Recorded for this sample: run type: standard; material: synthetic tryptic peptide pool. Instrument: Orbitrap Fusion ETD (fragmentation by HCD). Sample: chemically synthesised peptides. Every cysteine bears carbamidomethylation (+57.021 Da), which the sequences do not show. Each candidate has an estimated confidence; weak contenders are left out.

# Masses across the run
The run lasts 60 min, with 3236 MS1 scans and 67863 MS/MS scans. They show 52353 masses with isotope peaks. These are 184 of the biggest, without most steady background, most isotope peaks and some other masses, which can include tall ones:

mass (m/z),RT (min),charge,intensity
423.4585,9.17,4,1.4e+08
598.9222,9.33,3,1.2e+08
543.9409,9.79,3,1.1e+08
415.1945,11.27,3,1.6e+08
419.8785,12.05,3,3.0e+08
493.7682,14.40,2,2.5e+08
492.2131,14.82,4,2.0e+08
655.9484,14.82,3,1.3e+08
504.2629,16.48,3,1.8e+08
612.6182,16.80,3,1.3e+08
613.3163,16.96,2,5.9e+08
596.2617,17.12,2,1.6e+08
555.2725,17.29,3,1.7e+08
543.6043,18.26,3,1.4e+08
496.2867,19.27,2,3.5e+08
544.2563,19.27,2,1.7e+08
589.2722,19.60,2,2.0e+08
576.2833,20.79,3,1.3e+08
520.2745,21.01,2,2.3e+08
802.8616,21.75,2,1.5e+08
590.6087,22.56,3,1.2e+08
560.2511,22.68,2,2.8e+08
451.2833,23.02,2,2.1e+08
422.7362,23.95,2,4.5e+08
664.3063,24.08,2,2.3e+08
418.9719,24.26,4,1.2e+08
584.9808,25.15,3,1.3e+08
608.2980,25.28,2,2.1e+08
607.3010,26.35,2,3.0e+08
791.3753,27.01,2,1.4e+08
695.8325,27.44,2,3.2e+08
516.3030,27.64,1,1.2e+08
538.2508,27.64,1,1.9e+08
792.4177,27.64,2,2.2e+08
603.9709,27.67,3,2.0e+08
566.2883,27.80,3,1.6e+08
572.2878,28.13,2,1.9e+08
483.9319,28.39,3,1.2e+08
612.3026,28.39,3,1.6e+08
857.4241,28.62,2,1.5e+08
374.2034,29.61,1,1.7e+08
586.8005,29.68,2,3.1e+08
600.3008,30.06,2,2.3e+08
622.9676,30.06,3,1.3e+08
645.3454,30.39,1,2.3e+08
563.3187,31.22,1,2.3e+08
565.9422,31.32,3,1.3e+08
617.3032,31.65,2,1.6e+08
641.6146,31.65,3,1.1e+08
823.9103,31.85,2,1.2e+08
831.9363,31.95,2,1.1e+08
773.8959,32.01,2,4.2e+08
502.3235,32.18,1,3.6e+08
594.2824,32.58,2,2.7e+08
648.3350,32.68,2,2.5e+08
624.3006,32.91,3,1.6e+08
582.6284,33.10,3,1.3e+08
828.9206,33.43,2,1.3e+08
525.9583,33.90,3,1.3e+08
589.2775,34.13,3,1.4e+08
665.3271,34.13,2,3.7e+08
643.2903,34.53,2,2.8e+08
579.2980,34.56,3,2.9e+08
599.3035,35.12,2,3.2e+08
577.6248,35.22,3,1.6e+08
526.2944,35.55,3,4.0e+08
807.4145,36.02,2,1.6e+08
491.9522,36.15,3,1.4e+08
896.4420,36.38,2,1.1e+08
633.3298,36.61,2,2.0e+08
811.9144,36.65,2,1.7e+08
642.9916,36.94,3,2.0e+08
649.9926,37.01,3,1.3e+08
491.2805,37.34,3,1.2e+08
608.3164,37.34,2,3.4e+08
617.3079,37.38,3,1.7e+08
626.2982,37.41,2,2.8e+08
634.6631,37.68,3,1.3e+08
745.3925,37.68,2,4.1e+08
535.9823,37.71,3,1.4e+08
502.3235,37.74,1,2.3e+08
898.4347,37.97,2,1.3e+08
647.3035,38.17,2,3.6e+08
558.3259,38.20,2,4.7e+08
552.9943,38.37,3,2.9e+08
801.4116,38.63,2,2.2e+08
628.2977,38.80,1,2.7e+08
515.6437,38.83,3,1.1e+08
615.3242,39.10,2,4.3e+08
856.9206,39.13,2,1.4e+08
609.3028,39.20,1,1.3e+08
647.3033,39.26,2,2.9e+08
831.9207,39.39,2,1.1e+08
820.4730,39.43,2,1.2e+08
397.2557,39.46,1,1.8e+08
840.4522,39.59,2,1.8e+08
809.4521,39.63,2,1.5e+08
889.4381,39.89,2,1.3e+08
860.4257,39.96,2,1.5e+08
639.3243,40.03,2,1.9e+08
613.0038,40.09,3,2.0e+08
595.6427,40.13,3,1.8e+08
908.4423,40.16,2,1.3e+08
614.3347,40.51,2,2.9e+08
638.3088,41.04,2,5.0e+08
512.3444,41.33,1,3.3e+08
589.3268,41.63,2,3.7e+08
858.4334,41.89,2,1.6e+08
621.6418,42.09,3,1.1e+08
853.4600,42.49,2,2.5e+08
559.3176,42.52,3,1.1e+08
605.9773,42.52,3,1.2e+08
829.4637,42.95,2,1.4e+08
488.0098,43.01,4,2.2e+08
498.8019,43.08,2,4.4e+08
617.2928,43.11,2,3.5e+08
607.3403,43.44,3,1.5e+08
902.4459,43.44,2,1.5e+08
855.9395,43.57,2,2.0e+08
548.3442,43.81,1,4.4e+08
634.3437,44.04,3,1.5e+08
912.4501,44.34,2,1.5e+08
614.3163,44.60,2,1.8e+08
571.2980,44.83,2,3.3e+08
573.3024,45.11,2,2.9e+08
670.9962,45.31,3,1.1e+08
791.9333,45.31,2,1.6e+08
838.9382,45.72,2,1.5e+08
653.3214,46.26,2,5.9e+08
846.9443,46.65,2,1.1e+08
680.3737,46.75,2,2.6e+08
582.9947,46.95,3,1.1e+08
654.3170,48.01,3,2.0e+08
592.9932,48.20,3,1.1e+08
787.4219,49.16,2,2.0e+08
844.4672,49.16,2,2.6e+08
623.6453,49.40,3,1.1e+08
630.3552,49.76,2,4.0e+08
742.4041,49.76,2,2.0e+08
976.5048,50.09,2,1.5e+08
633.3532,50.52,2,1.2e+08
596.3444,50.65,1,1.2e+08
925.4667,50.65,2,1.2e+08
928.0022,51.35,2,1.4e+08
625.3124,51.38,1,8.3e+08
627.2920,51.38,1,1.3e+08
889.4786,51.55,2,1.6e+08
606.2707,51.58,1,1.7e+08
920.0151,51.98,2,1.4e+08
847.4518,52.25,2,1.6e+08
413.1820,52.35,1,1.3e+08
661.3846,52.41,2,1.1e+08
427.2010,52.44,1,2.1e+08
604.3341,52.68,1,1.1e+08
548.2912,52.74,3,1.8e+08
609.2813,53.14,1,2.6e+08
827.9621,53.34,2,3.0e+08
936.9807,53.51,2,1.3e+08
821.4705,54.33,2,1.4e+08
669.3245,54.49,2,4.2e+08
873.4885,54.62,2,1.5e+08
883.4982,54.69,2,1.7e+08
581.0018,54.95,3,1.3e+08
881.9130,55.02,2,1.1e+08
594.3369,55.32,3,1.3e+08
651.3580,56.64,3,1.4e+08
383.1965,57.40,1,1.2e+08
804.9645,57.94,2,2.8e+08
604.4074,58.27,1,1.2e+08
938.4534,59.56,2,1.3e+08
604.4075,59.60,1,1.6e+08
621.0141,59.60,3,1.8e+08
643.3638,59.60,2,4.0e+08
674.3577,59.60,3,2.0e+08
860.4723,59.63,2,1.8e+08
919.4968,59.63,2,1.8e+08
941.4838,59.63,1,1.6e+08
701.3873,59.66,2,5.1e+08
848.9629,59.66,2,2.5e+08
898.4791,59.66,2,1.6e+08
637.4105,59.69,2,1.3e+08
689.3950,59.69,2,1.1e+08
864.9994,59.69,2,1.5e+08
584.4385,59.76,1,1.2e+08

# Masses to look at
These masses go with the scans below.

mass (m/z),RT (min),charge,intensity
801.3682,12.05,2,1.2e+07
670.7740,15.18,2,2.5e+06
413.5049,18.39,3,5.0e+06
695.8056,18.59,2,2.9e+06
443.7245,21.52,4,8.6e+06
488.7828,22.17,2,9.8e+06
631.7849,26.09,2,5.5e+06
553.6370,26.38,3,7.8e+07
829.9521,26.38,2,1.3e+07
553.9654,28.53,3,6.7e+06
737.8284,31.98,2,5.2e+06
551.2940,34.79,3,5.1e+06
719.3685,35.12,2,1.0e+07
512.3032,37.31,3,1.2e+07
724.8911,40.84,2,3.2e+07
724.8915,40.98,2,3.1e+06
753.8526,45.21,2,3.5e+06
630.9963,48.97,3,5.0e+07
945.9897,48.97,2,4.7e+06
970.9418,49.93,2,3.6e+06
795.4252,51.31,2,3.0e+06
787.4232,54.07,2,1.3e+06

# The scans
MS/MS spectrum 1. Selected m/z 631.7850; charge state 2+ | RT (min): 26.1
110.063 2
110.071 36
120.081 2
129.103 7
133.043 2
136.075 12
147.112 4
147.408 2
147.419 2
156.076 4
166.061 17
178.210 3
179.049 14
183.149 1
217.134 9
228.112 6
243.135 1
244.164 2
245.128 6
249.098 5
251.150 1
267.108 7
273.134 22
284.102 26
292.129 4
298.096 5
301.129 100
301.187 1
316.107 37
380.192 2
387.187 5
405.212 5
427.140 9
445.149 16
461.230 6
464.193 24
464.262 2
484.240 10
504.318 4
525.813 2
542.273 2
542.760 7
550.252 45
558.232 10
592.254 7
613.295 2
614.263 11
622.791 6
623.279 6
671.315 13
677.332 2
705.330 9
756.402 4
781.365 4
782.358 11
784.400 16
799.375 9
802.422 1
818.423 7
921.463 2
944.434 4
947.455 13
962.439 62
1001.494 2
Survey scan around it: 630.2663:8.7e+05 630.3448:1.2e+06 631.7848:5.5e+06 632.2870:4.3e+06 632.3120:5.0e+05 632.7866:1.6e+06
Interpretation: YHYQLIEHC, probability 0.99
Fragment matches:
301.129 → b2
962.439 → y7
550.252 → y8^2+
316.107 → y2
110.071 → imm(H)
464.193 → b3
273.134 → a2
445.149 → y3
179.049 → y1
947.455 → b7
671.315 → y5
136.075 → imm(Y)
782.358 → y6-17
558.232 → y4
427.140 → y3-18
799.375 → y6
705.330 → b5
267.108 → int(EH)
818.423 → b6
592.254 → b4
542.760 → b8^2+
623.279 → parent-17^2+
405.212 → int(YQL)
249.098 → int(EH-18)
298.096 → y2-18
292.129 → int(YQ)
781.365 → y6-18
944.434 → y7-18
133.043 → imm(C(cam))
380.192 → int(IEH)
677.332 → a5
542.273 → int(HYQL)
243.135 → int(IE)

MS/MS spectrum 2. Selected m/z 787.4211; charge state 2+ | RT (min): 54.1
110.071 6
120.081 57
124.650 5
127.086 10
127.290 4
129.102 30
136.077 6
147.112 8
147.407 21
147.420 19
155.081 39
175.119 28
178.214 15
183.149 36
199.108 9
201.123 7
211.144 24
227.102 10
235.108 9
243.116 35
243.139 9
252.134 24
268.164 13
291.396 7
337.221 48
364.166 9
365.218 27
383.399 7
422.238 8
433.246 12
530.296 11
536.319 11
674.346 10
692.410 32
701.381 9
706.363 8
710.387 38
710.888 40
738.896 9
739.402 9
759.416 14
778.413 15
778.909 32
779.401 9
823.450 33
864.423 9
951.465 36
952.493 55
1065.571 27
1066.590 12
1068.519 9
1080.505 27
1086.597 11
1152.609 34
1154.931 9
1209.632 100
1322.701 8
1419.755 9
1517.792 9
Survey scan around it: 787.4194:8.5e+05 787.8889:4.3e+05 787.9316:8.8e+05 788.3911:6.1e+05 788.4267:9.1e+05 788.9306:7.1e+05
Interpretation: PGPLGSLEMGVLTFR, probability 0.99
Fragment matches:
1209.632 → y11
120.081 → imm(F)
952.493 → y8
337.221 → a4
710.888 → y13^2+ isotope
155.081 → b2
710.387 → y13^2+
183.149 → int(PL-28)
1152.609 → y10
823.450 → y7
778.909 → parent-17^2+
692.410 → y6
175.119 → y1
365.218 → b4
1065.571 → y9
211.144 → int(PL)
252.134 → b3
778.413 → parent-18^2+
268.164 → int(GPL)
1066.590 → y9 isotope
536.319 → y4
127.086 → a2
739.402 → y14^2+ isotope
738.896 → y14^2+
701.381 → y13-18^2+
1419.755 → y13
779.401 → parent-17^2+ isotope
864.423 → b9-18
422.238 → b5
1322.701 → y12
201.123 → int(SL)

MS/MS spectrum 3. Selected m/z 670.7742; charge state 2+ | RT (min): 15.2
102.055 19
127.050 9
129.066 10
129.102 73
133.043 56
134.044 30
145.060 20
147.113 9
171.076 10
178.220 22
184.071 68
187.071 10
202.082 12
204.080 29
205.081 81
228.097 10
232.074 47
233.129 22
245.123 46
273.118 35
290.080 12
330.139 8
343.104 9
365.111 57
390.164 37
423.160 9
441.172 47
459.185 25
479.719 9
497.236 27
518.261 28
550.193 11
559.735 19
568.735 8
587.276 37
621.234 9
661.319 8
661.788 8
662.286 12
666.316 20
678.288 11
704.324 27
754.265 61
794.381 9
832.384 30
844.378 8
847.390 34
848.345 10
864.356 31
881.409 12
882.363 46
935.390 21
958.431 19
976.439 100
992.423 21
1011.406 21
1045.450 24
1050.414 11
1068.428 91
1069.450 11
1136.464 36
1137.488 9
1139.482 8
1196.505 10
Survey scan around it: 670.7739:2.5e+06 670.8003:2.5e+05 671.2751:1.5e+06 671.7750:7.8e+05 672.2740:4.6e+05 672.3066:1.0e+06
Interpretation: GSGAGEKPYECAD, probability 0.99
Fragment matches:
976.439 → b10
1068.428 → y9
205.081 → y2
184.071 → b3-18
754.265 → y6
365.111 → y3
133.043 → imm(C(cam))
232.074 → int(CA)
441.172 → b6-18
245.123 → a4
882.363 → y7
587.276 → b7
390.164 → int(PYE)
1136.464 → b11
273.118 → b4
847.390 → b9
864.356 → y7-18
134.044 → y1
204.080 → int(CA-28)
518.261 → int(EKPY)
459.185 → b6
1011.406 → y8
145.060 → b2
666.316 → b8-18
958.431 → b10-18
559.735 → b11-18^2+
102.055 → imm(E)
202.082 → b3
290.080 → int(EC)
1050.414 → y9-18
550.193 → int(PYEC)
187.071 → y2-18
129.066 → int(GA)
479.719 → b10-18^2+
621.234 → int(PYECA)
127.050 → b2-18
330.139 → b5
568.735 → b11^2+

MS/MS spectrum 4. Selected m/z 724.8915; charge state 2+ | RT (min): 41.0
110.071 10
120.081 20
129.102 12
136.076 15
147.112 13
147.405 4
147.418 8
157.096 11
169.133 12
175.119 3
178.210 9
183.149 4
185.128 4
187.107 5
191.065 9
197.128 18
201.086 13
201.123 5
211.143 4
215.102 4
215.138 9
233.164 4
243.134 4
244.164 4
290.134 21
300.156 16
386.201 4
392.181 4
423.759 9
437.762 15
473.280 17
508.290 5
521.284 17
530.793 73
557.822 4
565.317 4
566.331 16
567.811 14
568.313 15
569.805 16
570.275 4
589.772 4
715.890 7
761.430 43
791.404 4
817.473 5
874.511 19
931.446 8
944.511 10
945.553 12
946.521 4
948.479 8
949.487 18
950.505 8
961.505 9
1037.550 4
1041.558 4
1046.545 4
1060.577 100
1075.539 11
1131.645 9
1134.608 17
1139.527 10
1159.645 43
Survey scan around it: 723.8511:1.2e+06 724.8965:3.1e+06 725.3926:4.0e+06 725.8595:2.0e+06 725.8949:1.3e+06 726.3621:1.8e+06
Interpretation: VGIHTGPVLADVVGD, probability 0.99
Fragment matches:
1060.577 → b11
530.793 → b11^2+
1159.645 → b12
761.430 → b8
290.134 → y3
874.511 → b9
197.128 → int(PV)
473.280 → b10^2+
300.156 → int(LAD)
437.762 → b9^2+
945.553 → b10
129.102 → a2
169.133 → int(PV-28)
157.096 → b2
110.071 → imm(H)
1131.645 → a12
191.065 → y2
715.890 → parent-18^2+
187.107 → int(DV-28)
508.290 → b5
565.317 → b6
215.102 → int(DV)
185.128 → int(LA)

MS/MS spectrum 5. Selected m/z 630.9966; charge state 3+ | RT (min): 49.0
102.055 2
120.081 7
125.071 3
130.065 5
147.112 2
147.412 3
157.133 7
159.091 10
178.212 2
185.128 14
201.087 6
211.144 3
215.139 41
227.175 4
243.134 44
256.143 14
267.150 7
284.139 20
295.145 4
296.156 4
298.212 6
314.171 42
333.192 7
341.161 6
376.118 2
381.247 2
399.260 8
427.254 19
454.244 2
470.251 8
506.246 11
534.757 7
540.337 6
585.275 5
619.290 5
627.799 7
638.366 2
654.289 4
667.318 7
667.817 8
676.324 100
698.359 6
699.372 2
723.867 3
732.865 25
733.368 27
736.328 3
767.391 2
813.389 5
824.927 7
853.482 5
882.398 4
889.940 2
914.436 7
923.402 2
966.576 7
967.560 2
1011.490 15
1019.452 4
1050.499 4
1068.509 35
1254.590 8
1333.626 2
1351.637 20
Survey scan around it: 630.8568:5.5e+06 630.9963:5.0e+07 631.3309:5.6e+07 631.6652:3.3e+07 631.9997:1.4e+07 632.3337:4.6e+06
Interpretation: IEAILPWGPTDIDHWK, probability 0.99
Fragment matches:
676.324 → y11^2+
243.134 → b2
314.171 → b3
215.139 → a2
1068.509 → y9
733.368 → y12^2+ isotope
732.865 → y12^2+
284.139 → y4-18^2+
1351.637 → y11
427.254 → b4
1011.490 → y8
185.128 → int(AI)
506.246 → y8^2+
159.091 → imm(W)
667.817 → y11-17^2+
470.251 → y3
1254.590 → y10
399.260 → a4
667.318 → y11-18^2+
333.192 → y2
157.133 → int(AI-28)
627.799 → y10^2+
914.436 → y7
534.757 → y9^2+
824.927 → y14^2+
698.359 → y5
201.087 → int(EA)
341.161 → int(PWG)
298.212 → int(AIL)
540.337 → b5
813.389 → y6
619.290 → y10-17^2+
585.275 → y4
1050.499 → y9-18
296.156 → b3-18
654.289 → int(PWGPTD)
227.175 → int(IL)
723.867 → y12-18^2+
211.144 → int(LP)
454.244 → int(LPWG)
147.112 → y1
102.055 → imm(E)
699.372 → y5 isotope
1333.626 → y11-18

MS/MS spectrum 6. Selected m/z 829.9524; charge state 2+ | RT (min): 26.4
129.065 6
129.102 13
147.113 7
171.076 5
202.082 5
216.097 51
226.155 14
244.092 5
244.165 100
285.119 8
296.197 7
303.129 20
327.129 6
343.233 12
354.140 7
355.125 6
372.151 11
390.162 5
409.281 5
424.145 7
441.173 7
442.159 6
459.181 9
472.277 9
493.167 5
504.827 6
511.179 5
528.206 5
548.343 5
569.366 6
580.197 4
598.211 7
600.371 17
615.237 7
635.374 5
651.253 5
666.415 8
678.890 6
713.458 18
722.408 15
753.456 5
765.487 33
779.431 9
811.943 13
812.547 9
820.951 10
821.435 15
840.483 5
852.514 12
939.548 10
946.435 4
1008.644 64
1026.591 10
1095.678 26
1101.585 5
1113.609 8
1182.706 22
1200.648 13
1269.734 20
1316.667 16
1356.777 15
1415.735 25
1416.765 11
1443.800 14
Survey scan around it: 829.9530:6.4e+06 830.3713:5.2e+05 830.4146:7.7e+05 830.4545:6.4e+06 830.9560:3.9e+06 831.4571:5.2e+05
Interpretation: TNSSSSSPVVLKEVPK, probability 0.99
Fragment matches:
244.165 → y2
1008.644 → y9
216.097 → b2
1095.678 → y10
1415.735 → b14
1182.706 → y11
1269.734 → y12
303.129 → b3
713.458 → y6
600.371 → y5
1316.667 → b13
1356.777 → y13
821.435 → parent-17^2+
722.408 → y14^2+
1443.800 → y14
226.155 → y2-18
129.102 → y1-18
343.233 → y3
372.151 → b4-18
820.951 → parent-18^2+
472.277 → y4
459.181 → b5-18
779.431 → y15^2+
285.119 → b3-18
666.415 → int(PVVLKE)
296.197 → int(PVV)
147.113 → y1
504.827 → y9^2+
678.890 → y13^2+
635.374 → y12^2+
202.082 → int(NS)
409.281 → int(PVVL)
651.253 → b7
390.162 → b4
548.343 → y10^2+
946.435 → b10

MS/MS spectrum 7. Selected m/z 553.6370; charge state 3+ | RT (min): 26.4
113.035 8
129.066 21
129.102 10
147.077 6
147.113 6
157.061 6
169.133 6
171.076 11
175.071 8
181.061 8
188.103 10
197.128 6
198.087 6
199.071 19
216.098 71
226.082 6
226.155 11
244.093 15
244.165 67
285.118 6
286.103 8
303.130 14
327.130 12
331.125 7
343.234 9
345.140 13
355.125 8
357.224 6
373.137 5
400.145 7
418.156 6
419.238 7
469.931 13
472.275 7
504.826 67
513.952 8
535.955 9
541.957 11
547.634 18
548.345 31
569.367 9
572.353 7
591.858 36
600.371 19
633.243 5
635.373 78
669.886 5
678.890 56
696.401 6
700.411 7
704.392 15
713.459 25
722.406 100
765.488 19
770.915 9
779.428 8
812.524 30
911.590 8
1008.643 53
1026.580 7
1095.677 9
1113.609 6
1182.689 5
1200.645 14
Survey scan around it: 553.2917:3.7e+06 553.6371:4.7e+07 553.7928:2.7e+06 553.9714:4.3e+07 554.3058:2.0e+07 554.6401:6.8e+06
The same neutral mass as scan 6, in a different charge state and at about the same time. Shared peaks include scan 6's y9, y9^2+, y10, y10^2+, y12^2+, y13^2+, y14^2+ and y15^2+.
Interpretation: TNSSSSSPVVLKEVPK, probability 0.99
Fragment matches:
722.406 → y14^2+
635.373 → y12^2+
216.098 → b2
244.165 → y2
504.826 → y9^2+
678.890 → y13^2+
1008.643 → y9
591.858 → y11^2+
548.345 → y10^2+
812.524 → y7
713.459 → y6
600.371 → y5
199.071 → b2-17
547.634 → parent-18^3+
303.130 → b3
226.155 → y2-18
129.102 → y1-18
188.103 → a2
1095.677 → y10
770.915 → y15-17^2+
343.234 → y3
779.428 → y15^2+
911.590 → y8
286.103 → b3-17
175.071 → int(SS)
472.275 → y4
197.128 → int(PV)
169.133 → int(PV-28)
198.087 → b2-18
157.061 → int(SS-18)
147.113 → y1
285.118 → b3-18
147.077 → int(SS-28)
669.886 → y13-18^2+
373.137 → b4-17
633.243 → b7-18

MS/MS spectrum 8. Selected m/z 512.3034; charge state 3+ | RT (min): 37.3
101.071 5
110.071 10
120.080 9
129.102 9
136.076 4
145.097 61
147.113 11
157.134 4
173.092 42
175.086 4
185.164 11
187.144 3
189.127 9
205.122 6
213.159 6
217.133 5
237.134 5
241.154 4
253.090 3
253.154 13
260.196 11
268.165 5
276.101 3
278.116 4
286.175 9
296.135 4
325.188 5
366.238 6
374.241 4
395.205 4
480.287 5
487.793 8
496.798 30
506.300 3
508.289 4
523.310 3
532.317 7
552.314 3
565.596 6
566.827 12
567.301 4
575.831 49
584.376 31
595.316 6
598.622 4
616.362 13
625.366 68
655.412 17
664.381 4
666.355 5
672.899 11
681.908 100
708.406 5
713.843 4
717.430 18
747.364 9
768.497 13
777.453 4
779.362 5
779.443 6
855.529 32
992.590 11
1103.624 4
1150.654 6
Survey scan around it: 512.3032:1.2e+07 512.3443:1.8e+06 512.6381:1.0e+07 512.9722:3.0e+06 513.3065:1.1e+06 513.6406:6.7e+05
Interpretation: TALVSAHSLAPLNLK, probability 0.99
Fragment matches:
681.908 → y13^2+
625.366 → y12^2+
145.097 → a2
575.831 → y11^2+
173.092 → b2
855.529 → y8
584.376 → y5
496.798 → y9^2+
717.430 → y14^2+
655.412 → y6
768.497 → y7
616.362 → y12-18^2+
566.827 → y11-18^2+
260.196 → y2
147.113 → y1
992.590 → y9
185.164 → int(LV-28)
672.899 → y13-18^2+
110.071 → imm(H)
129.102 → y1-18
286.175 → b3
487.793 → y9-18^2+
532.317 → y10^2+
1150.654 → y11
213.159 → int(LV)
268.165 → b3-18
325.188 → int(PLN)
374.241 → y3
395.205 → int(VSAH)
296.135 → int(SAH)
523.310 → y10-18^2+
506.300 → parent-18^3+

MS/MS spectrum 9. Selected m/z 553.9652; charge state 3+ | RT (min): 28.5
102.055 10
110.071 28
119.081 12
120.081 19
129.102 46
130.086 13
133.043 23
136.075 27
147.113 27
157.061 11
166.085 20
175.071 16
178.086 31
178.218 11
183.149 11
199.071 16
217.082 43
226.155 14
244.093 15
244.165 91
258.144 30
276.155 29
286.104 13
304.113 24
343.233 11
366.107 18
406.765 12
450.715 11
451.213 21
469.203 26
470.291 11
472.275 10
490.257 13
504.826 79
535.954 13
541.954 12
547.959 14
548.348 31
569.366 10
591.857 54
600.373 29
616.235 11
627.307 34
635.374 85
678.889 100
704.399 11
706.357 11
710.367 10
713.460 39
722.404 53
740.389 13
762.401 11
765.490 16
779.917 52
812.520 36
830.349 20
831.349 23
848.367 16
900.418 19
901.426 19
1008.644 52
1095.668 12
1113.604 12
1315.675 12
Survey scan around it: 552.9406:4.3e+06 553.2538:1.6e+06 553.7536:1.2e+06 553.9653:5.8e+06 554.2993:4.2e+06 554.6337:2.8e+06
Against scan 6, this peptide measures about 0.98 Da heavier. Shared peaks include scan 6's y5, y6, y9, y9^2+, y10, y12^2+, y13^2+ and y14^2+. Moved by the same mass, divided by the ion's charge: scan 6's b2 to 217.082, b3 to 304.113, y15^2+ to 779.917.
Interpretation: TN(+0.98)SSSSSPVVLKEVPK, probability 0.99
Fragment matches:
678.889 → y13^2+
244.165 → y2
635.374 → y12^2+
504.826 → y9^2+
591.857 → y11^2+
722.404 → y14^2+
779.917 → y15^2+
1008.644 → y9
129.102 → y1-18
217.082 → b2
713.460 → y6
812.520 → y7
258.144 → int(KE)
600.373 → y5
147.113 → y1
304.113 → b3
830.349 → b9-18
175.071 → int(SS)
199.071 → b2-18
848.367 → b9
547.959 → parent-18^3+
226.155 → y2-18
286.104 → b3-18
130.086 → y1-17
1095.668 → y10
406.765 → y7^2+
343.233 → y3
157.061 → int(SS-18)
470.291 → int(VLKE)
102.055 → imm(E)
472.275 → y4

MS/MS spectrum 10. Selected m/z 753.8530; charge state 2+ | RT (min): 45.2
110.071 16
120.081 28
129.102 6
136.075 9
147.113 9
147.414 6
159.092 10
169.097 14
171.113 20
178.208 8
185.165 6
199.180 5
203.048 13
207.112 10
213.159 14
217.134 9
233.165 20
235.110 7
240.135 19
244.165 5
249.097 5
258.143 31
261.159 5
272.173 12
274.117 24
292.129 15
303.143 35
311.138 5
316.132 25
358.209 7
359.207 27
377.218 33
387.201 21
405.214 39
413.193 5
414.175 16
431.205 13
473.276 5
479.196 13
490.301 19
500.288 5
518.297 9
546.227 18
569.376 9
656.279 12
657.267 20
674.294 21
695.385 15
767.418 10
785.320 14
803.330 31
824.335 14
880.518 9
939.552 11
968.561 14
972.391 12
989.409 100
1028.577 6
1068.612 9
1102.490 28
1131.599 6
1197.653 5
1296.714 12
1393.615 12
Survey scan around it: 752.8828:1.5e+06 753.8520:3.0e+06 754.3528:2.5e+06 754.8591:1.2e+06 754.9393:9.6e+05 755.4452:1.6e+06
Interpretation: IGSFIWEQDQHF, probability 0.99
Fragment matches:
989.409 → y7
405.214 → b4
303.143 → y2
377.218 → a4
803.330 → y6
258.143 → b3
120.081 → imm(F)
1102.490 → y8
316.132 → int(WE)
274.117 → int(GSF-18)
387.201 → b4-18
674.294 → y5
233.165 → int(FI-28)
657.267 → y5-17
171.113 → b2
490.301 → a5
240.135 → b3-18
546.227 → y4
414.175 → y3-17
110.071 → imm(H)
292.129 → int(GSF)
785.320 → y6-18
431.205 → y3
972.391 → y7-17
1393.615 → y11
656.279 → y5-18
159.092 → imm(W)
207.112 → int(SF-28)
518.297 → b5
235.110 → int(SF)
413.193 → y3-18
500.288 → b5-18
261.159 → int(FI)

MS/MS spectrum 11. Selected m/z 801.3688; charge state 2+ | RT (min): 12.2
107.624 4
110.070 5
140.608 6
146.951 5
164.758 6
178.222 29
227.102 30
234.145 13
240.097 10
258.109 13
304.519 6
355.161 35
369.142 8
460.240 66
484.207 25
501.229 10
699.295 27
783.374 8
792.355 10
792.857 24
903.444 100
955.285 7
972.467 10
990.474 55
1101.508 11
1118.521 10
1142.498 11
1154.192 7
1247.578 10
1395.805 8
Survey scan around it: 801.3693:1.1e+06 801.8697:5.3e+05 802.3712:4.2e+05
Interpretation: PEQEQSPGTSTPESK, probability 0.99
Fragment matches:
903.444 → y9
460.240 → y4
990.474 → y10
355.161 → b3
227.102 → b2
699.295 → b6
484.207 → b4
792.857 → parent-17^2+
258.109 → int(EQ)
234.145 → y2
1101.508 → y11-17
1142.498 → b11
240.097 → int(EQ-18)
1118.521 → y11
1247.578 → y12
972.467 → y10-18
792.355 → parent-18^2+

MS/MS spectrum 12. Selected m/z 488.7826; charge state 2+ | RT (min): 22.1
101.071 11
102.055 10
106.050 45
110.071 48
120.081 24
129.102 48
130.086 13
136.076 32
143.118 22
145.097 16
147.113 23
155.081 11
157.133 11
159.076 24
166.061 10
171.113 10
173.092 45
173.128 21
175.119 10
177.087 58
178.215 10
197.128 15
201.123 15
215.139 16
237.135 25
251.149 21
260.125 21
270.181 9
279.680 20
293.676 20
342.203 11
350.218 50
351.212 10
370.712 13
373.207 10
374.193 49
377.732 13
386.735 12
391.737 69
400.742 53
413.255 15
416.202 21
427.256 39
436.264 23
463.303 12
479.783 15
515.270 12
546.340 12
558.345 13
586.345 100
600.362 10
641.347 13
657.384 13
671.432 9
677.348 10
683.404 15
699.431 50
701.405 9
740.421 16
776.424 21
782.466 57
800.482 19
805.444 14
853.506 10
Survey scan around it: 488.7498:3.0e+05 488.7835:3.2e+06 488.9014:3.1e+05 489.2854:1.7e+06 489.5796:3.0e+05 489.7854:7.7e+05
Interpretation: VHHLVLTAS, probability 0.99
Fragment matches:
586.345 → b5
391.737 → b7-18^2+
177.087 → y2
782.466 → b7-18
400.742 → b7^2+
350.218 → b6^2+
699.431 → b6
374.193 → b3
110.071 → imm(H)
106.050 → y1
173.092 → int(TA)
427.256 → b8-18^2+
237.135 → b2
159.076 → y2-18
436.264 → b8^2+
251.149 → int(HL)
260.125 → y3-18
293.676 → b5^2+
800.482 → b7
740.421 → y7
145.097 → int(TA-28)
215.139 → int(LT)
197.128 → int(LT-18)
479.783 → parent-18^2+
370.712 → y7^2+
558.345 → a5
463.303 → int(HLVL)
155.081 → int(TA-18)
853.506 → b8-18
373.207 → y4-18
671.432 → a6

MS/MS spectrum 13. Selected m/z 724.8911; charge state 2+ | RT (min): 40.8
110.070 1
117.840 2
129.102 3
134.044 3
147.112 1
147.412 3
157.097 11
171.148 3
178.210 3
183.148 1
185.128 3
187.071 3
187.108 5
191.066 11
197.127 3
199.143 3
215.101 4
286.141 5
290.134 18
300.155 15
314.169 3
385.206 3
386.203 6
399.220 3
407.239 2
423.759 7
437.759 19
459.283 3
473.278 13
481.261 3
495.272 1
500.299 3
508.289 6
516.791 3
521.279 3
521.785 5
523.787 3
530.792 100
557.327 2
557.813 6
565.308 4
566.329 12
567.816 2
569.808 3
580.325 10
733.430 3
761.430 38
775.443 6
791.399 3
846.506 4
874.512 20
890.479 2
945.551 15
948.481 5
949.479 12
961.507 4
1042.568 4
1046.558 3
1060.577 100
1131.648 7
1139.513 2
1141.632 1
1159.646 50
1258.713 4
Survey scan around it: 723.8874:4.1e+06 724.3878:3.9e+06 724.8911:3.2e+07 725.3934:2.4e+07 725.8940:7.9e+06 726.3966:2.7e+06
The same precursor as scan 4 and at about the same time. Shared peaks include that scan's b9^2+, b10, b10^2+, b11, b11^2+, b12, y2 and y3.
Interpretation: VGIHTGPVLADVVGD, probability 0.99
Fragment matches:
1060.577 → b11
530.792 → b11^2+
1159.646 → b12
761.430 → b8
874.512 → b9
437.759 → b9^2+
290.134 → y3
300.155 → int(LAD)
945.551 → b10
473.278 → b10^2+
191.066 → y2
157.097 → b2
580.325 → b12^2+
1131.648 → a12
508.289 → b5
187.108 → int(DV-28)
521.785 → b11-18^2+
286.141 → int(ADV)
565.308 → b6
846.506 → a9
215.101 → int(DV)
1258.713 → b13
197.127 → int(PV)
171.148 → int(VV-28)
134.044 → y1
733.430 → a8
314.169 → int(DVV)
129.102 → a2
187.071 → int(AD)
199.143 → int(VV)
385.206 → int(ADVV)
185.128 → int(LA)
399.220 → int(VLAD)
407.239 → b4
1141.632 → b12-18
110.070 → imm(H)

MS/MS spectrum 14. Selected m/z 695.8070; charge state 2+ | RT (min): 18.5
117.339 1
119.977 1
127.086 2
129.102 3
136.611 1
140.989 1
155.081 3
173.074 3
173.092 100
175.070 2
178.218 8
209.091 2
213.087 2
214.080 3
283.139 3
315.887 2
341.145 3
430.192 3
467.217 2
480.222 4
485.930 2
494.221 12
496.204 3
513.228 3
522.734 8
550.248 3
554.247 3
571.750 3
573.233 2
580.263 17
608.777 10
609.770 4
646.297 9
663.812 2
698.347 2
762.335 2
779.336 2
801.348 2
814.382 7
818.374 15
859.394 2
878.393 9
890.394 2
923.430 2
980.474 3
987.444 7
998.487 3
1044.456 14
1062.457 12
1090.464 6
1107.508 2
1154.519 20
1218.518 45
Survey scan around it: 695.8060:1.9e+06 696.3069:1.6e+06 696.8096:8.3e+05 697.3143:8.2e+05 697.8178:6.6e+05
Interpretation: SSGPPM(+15.99)PHAPDQPG, probability 0.99
Fragment matches:
173.092 → y2
1218.518 → b12
1154.519 → b12-64
580.263 → y11^2+
818.374 → y8
1044.456 → y10-18
1062.457 → y10
608.777 → y12^2+
878.393 → b9
646.297 → int(PHAPDQ)
522.734 → y10-18^2+
814.382 → b9-64
1090.464 → b11
609.770 → b12^2+
214.080 → b3-18
283.139 → y3-18
550.248 → int(PM(+15.99)PHA)
155.081 → y2-18
513.228 → y5
496.204 → y5-17
341.145 → int(PDQ)
571.750 → y11-17^2+
663.812 → parent-64^2+
573.233 → b6
801.348 → y8-17
213.087 → int(PD)
175.070 → b2

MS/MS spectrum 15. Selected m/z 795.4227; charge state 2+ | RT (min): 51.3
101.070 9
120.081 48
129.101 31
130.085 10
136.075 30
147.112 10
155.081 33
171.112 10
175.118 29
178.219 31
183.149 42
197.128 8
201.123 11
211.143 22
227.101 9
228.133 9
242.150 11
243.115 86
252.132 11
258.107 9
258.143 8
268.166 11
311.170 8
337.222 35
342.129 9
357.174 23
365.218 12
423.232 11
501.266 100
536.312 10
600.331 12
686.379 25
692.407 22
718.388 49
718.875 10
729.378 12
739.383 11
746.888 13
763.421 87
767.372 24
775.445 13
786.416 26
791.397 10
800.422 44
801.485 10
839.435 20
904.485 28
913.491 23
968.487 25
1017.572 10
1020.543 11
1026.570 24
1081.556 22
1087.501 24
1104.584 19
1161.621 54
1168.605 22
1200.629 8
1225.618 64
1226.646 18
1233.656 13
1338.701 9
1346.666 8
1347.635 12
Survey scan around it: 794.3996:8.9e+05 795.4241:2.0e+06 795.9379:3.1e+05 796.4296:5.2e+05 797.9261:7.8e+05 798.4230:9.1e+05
Relative to scan 2, the neutral mass is about 16.00 Da heavier. Shared peaks include that scan's b2, b3, b4, y1, y4 and y6. Moved by the same mass: scan 2's y7 to 839.435, y8 to 968.487, y9 to 1081.556, y10 to 1168.605, y11 to 1225.618.
Interpretation: PGPLGSLEM(+15.99)GVLTFR, probability 0.99
Fragment matches:
763.421 → parent-64^2+
1225.618 → y11
1161.621 → y11-64
718.388 → y13^2+
120.081 → imm(F)
337.222 → a4
155.081 → b2
175.118 → y1
904.485 → y8-64
786.416 → parent-18^2+
968.487 → y8
686.379 → y13-64^2+
692.407 → y6
1168.605 → y10
1081.556 → y9
839.435 → y7
1104.584 → y10-64
746.888 → y14^2+
775.445 → y7-64
365.218 → b4
423.232 → y3
252.132 → b3
268.166 → int(GPL)
536.312 → y4
1017.572 → y9-64
1338.701 → y12
258.143 → int(LGS)

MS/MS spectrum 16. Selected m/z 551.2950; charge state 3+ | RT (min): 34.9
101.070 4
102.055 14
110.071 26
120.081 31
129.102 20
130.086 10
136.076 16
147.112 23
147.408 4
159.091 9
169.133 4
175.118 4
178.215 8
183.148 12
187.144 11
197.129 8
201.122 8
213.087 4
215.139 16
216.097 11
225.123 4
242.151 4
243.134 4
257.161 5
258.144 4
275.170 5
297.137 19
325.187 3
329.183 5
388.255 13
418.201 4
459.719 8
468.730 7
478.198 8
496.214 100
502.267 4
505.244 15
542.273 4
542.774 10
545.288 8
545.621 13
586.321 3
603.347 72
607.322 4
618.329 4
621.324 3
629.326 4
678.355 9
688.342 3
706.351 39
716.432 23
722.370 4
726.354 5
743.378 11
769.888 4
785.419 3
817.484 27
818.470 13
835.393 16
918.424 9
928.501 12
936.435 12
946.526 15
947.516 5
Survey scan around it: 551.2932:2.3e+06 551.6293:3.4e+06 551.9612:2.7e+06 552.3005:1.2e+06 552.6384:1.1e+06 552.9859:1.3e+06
Interpretation: HEATGPLETISQLQK, probability 0.99
Fragment matches:
496.214 → b5
603.347 → y5
706.351 → b7
817.484 → y7
110.071 → imm(H)
147.112 → y1
716.432 → y6
129.102 → y1-18
297.137 → b6^2+
835.393 → b8
215.139 → int(TI)
946.526 → y8
102.055 → imm(E)
545.621 → parent-17^3+
388.255 → y3
936.435 → b9
928.501 → y8-18
216.097 → int(SQ)
187.144 → int(TI-28)
130.086 → y1-17
918.424 → b9-18
678.355 → a7
545.288 → parent-18^3+
478.198 → b5-18
201.122 → int(IS)
459.719 → b9-18^2+
197.129 → int(TI-18)
468.730 → b9^2+
257.161 → y2-18
275.170 → y2
329.183 → int(ISQ)
947.516 → y8 isotope
101.070 → imm(Q)
258.144 → y2-17
242.151 → int(QL)
243.134 → int(LE)
225.123 → int(LE-18)
418.201 → b8^2+
586.321 → y5-17
688.342 → b7-18

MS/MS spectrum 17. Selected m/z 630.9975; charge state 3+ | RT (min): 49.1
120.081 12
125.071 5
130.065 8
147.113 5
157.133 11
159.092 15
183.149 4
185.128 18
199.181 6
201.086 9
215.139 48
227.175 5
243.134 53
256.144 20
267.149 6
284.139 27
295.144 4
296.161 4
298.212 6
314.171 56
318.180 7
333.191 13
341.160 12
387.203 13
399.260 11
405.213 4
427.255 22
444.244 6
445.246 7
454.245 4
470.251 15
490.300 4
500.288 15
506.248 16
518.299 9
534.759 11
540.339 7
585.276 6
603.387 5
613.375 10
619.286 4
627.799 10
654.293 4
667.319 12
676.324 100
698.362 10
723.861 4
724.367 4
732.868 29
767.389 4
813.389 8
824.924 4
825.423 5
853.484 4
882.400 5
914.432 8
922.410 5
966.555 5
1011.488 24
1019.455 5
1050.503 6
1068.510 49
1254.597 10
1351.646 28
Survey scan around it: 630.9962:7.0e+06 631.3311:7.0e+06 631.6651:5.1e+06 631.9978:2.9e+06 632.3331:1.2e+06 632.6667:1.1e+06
The same precursor as scan 5 and at about the same time. The peaks in common include scan 5's y9, y9^2+, y10, y10^2+, y11, y11^2+, y12^2+ and y14^2+.
Interpretation: IEAILPWGPTDIDHWK, probability 0.99
Fragment matches:
676.324 → y11^2+
314.171 → b3
243.134 → b2
1068.510 → y9
215.139 → a2
732.868 → y12^2+
1351.646 → y11
284.139 → y4-18^2+
1011.488 → y8
427.255 → b4
185.128 → int(AI)
506.248 → y8^2+
159.092 → imm(W)
470.251 → y3
333.191 → y2
341.160 → int(PWG)
667.319 → y11-18^2+
399.260 → a4
534.759 → y9^2+
157.133 → int(AI-28)
627.799 → y10^2+
1254.597 → y10
698.362 → y5
201.086 → int(EA)
914.432 → y7
813.389 → y6
540.339 → b5
585.276 → y4
298.212 → int(AIL)
199.181 → int(IL-28)
1050.503 → y9-18
227.175 → int(IL)
147.113 → y1
825.423 → y14^2+ isotope
724.367 → y12-18^2+ isotope
654.293 → int(PWGPTD)
296.161 → b3-18
454.245 → int(LPWG)
723.861 → y12-18^2+
824.924 → y14^2+
619.286 → y10-17^2+

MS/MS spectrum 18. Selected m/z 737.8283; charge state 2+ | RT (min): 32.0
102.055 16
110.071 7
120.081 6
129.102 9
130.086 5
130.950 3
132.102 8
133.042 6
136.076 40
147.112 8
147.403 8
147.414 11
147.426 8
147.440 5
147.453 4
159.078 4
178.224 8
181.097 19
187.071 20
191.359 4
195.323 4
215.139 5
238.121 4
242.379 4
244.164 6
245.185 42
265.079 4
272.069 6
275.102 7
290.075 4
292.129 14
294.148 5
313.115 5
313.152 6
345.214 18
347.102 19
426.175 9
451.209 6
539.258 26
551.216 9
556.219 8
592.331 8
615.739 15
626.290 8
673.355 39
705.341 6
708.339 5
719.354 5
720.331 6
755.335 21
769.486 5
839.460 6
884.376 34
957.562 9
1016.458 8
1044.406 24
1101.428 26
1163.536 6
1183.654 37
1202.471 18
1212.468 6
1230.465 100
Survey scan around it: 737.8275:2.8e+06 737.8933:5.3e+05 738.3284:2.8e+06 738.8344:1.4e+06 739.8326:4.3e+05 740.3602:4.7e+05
Interpretation: SNSHLSEECGELL, probability 0.99
Fragment matches:
1230.465 → b11
245.185 → y2
884.376 → b8
539.258 → b5
1101.428 → b10
1044.406 → b9
755.335 → b7
187.071 → int(GE)
347.102 → int(ECG)
1202.471 → a11
102.055 → imm(E)
615.739 → b11^2+
551.216 → b10^2+
426.175 → b4
132.102 → y1
626.290 → b6
110.071 → imm(H)
720.331 → y6
1212.468 → b11-18
133.042 → imm(C(cam))
159.078 → int(GE-28)

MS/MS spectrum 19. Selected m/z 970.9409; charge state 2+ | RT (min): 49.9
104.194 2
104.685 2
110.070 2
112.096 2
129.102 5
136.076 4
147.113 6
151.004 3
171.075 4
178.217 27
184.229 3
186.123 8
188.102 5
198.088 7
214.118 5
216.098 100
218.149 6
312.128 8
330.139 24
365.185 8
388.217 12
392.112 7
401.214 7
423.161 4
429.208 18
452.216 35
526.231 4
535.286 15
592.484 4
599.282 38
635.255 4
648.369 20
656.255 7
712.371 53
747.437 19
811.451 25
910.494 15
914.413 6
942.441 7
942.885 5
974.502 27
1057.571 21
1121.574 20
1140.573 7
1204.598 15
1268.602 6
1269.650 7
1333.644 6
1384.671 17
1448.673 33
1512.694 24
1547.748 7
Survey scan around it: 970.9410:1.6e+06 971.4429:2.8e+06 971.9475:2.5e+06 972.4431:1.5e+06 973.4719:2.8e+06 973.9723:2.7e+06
Interpretation: NTNVDEM(+15.99)FYVLFSM(+15.99)AK, probability 0.99
Fragment matches:
216.098 → b2
712.371 → y6
599.282 → y5
452.216 → y4
1448.673 → y12-64
974.502 → y8
811.451 → y7
330.139 → b3
1512.694 → y12
1057.571 → y9-64
648.369 → y6-64
1121.574 → y9
747.437 → y7-64
429.208 → b4
535.286 → y5-64
910.494 → y8-64
1204.598 → y10-64
388.217 → y4-64
312.128 → b3-18
186.123 → int(NV-28)
365.185 → y3
392.112 → int(DEM(+15.99))
198.088 → b2-18
1547.748 → y13-64
401.214 → a4
656.255 → b6-17
1333.644 → y11-64
218.149 → y2
147.113 → y1
1268.602 → y10
188.102 → a2
129.102 → y1-18
214.118 → int(NV)
526.231 → b5-18
136.076 → imm(Y)

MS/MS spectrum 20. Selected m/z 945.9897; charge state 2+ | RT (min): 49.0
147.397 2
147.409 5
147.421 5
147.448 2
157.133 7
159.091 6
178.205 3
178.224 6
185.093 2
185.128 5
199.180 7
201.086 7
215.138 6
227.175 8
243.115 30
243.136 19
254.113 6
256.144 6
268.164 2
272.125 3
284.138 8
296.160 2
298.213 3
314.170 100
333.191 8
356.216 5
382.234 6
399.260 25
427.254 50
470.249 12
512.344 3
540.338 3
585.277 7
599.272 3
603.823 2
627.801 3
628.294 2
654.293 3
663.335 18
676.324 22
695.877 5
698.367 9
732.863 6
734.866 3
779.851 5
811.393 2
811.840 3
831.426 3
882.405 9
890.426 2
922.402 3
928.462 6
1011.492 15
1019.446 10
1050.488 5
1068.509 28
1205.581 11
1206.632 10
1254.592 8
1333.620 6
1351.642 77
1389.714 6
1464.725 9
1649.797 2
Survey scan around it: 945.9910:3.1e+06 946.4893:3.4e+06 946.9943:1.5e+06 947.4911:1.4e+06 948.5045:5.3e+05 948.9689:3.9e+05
Same neutral mass as scan 5, at another charge and at about the same time. Recurring here: scan 5's y5, y8, y9, y10, y10^2+, y11, y11^2+ and y12^2+.
Interpretation: IEAILPWGPTDIDHWK, probability 0.99
Fragment matches:
314.170 → b3
1351.642 → y11
427.254 → b4
1068.509 → y9
399.260 → a4
676.324 → y11^2+
243.136 → b2
1011.492 → y8
470.249 → y3
698.367 → y5
1464.725 → y12
227.175 → int(IL)
333.191 → y2
1254.592 → y10
284.138 → int(PW)
157.133 → int(AI-28)
201.086 → int(EA)
585.277 → y4
199.180 → int(IL-28)
732.863 → y12^2+
215.138 → a2
1333.620 → y11-18
159.091 → imm(W)
256.144 → int(PW-28)
185.128 → int(AI)
298.213 → int(AIL)
512.344 → a5
627.801 → y10^2+
540.338 → b5
654.293 → int(PWGPTD)
296.160 → b3-18
628.294 → y10^2+ isotope

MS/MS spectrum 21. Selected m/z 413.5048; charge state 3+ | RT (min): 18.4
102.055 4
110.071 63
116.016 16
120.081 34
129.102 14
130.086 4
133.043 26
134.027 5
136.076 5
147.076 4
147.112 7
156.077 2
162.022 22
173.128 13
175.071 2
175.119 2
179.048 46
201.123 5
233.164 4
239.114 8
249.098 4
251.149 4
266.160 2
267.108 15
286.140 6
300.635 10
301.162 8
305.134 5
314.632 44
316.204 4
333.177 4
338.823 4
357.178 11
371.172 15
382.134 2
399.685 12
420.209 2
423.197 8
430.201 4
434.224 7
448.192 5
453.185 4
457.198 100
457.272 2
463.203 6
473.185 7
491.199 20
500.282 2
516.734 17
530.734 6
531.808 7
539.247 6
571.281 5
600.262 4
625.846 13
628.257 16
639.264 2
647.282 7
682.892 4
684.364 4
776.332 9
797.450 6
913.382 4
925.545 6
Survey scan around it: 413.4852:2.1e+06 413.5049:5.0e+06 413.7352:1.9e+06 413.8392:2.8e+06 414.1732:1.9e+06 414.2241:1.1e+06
Interpretation: HESHHIGDFC, probability 0.99
Fragment matches:
457.198 → b8^2+
110.071 → imm(H)
179.048 → y1
314.632 → b5^2+
120.081 → imm(F)
133.043 → imm(C(cam))
491.199 → b4
628.257 → b5
267.108 → b2
371.172 → b6^2+
399.685 → b7^2+
423.197 → int(HIGD)
239.114 → a2
473.185 → b4-18
286.140 → int(IGD)
530.734 → b9^2+
463.203 → a4
448.192 → b8-18^2+
600.262 → a5
249.098 → b2-18
251.149 → int(HI)
102.055 → imm(E)
913.382 → b8

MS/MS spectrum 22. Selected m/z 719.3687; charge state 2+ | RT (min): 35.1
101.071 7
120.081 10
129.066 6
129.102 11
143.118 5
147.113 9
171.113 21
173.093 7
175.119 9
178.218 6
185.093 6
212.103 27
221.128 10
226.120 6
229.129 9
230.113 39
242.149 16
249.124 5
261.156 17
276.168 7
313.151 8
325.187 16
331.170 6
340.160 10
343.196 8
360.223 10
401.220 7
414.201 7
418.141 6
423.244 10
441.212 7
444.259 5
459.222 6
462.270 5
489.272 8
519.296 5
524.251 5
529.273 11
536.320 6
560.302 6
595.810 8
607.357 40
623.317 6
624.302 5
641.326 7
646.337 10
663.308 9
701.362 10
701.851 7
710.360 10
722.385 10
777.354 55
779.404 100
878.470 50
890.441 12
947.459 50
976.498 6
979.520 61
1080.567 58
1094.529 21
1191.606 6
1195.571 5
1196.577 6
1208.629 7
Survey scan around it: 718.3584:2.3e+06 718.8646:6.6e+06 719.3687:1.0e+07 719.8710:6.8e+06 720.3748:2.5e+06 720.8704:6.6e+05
Interpretation: GATQTTVGDALFTR, probability 0.99
Fragment matches:
779.404 → y7
979.520 → y9
1080.567 → y10
878.470 → y8
607.357 → y5
230.113 → b3
212.103 → b3-18
261.156 → int(LF)
722.385 → y6
120.081 → imm(F)
221.128 → int(FT-28)
646.337 → y12-18^2+
710.360 → parent-18^2+
340.160 → b4-18
175.119 → y1
595.810 → y11-18^2+
173.093 → int(AT)
276.168 → y2
101.071 → a2
641.326 → b7-18
441.212 → b5-18
1208.629 → y11
1191.606 → y11-17
536.320 → y4
459.222 → b5
129.066 → b2
249.124 → int(FT)
519.296 → y4-17

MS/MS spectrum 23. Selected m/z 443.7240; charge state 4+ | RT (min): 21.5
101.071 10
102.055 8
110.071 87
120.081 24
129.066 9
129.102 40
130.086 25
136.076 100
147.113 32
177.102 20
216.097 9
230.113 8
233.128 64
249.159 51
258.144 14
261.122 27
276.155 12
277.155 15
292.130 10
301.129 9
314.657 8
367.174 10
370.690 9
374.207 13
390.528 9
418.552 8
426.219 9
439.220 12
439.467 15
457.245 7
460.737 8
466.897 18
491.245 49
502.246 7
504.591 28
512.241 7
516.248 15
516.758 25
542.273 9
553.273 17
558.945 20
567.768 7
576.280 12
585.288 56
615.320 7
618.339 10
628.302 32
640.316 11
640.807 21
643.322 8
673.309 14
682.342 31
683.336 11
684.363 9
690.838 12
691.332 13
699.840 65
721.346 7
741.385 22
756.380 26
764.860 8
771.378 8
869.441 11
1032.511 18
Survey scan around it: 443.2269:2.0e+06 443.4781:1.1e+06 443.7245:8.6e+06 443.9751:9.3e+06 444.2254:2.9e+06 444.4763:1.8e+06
Interpretation: unidentified

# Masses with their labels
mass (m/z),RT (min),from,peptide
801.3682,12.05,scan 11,PEQEQSPGTSTPESK
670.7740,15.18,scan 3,GSGAGEKPYECAD
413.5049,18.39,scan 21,HESHHIGDFC
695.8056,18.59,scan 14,SSGPPM(+15.99)PHAPDQPG
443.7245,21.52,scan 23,unlabelled
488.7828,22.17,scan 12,VHHLVLTAS
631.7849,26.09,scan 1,YHYQLIEHC
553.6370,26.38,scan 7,TNSSSSSPVVLKEVPK
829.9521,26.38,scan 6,TNSSSSSPVVLKEVPK
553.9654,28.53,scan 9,TN(+0.98)SSSSSPVVLKEVPK
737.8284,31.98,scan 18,SNSHLSEECGELL
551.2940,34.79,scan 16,HEATGPLETISQLQK
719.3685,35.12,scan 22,GATQTTVGDALFTR
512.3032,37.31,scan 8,TALVSAHSLAPLNLK
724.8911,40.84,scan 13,VGIHTGPVLADVVGD
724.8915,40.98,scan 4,VGIHTGPVLADVVGD
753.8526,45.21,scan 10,IGSFIWEQDQHF
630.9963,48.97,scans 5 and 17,IEAILPWGPTDIDHWK
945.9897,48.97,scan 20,IEAILPWGPTDIDHWK
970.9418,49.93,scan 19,NTNVDEM(+15.99)FYVLFSM(+15.99)AK
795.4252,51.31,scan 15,PGPLGSLEM(+15.99)GVLTFR
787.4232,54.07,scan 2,PGPLGSLEMGVLTFR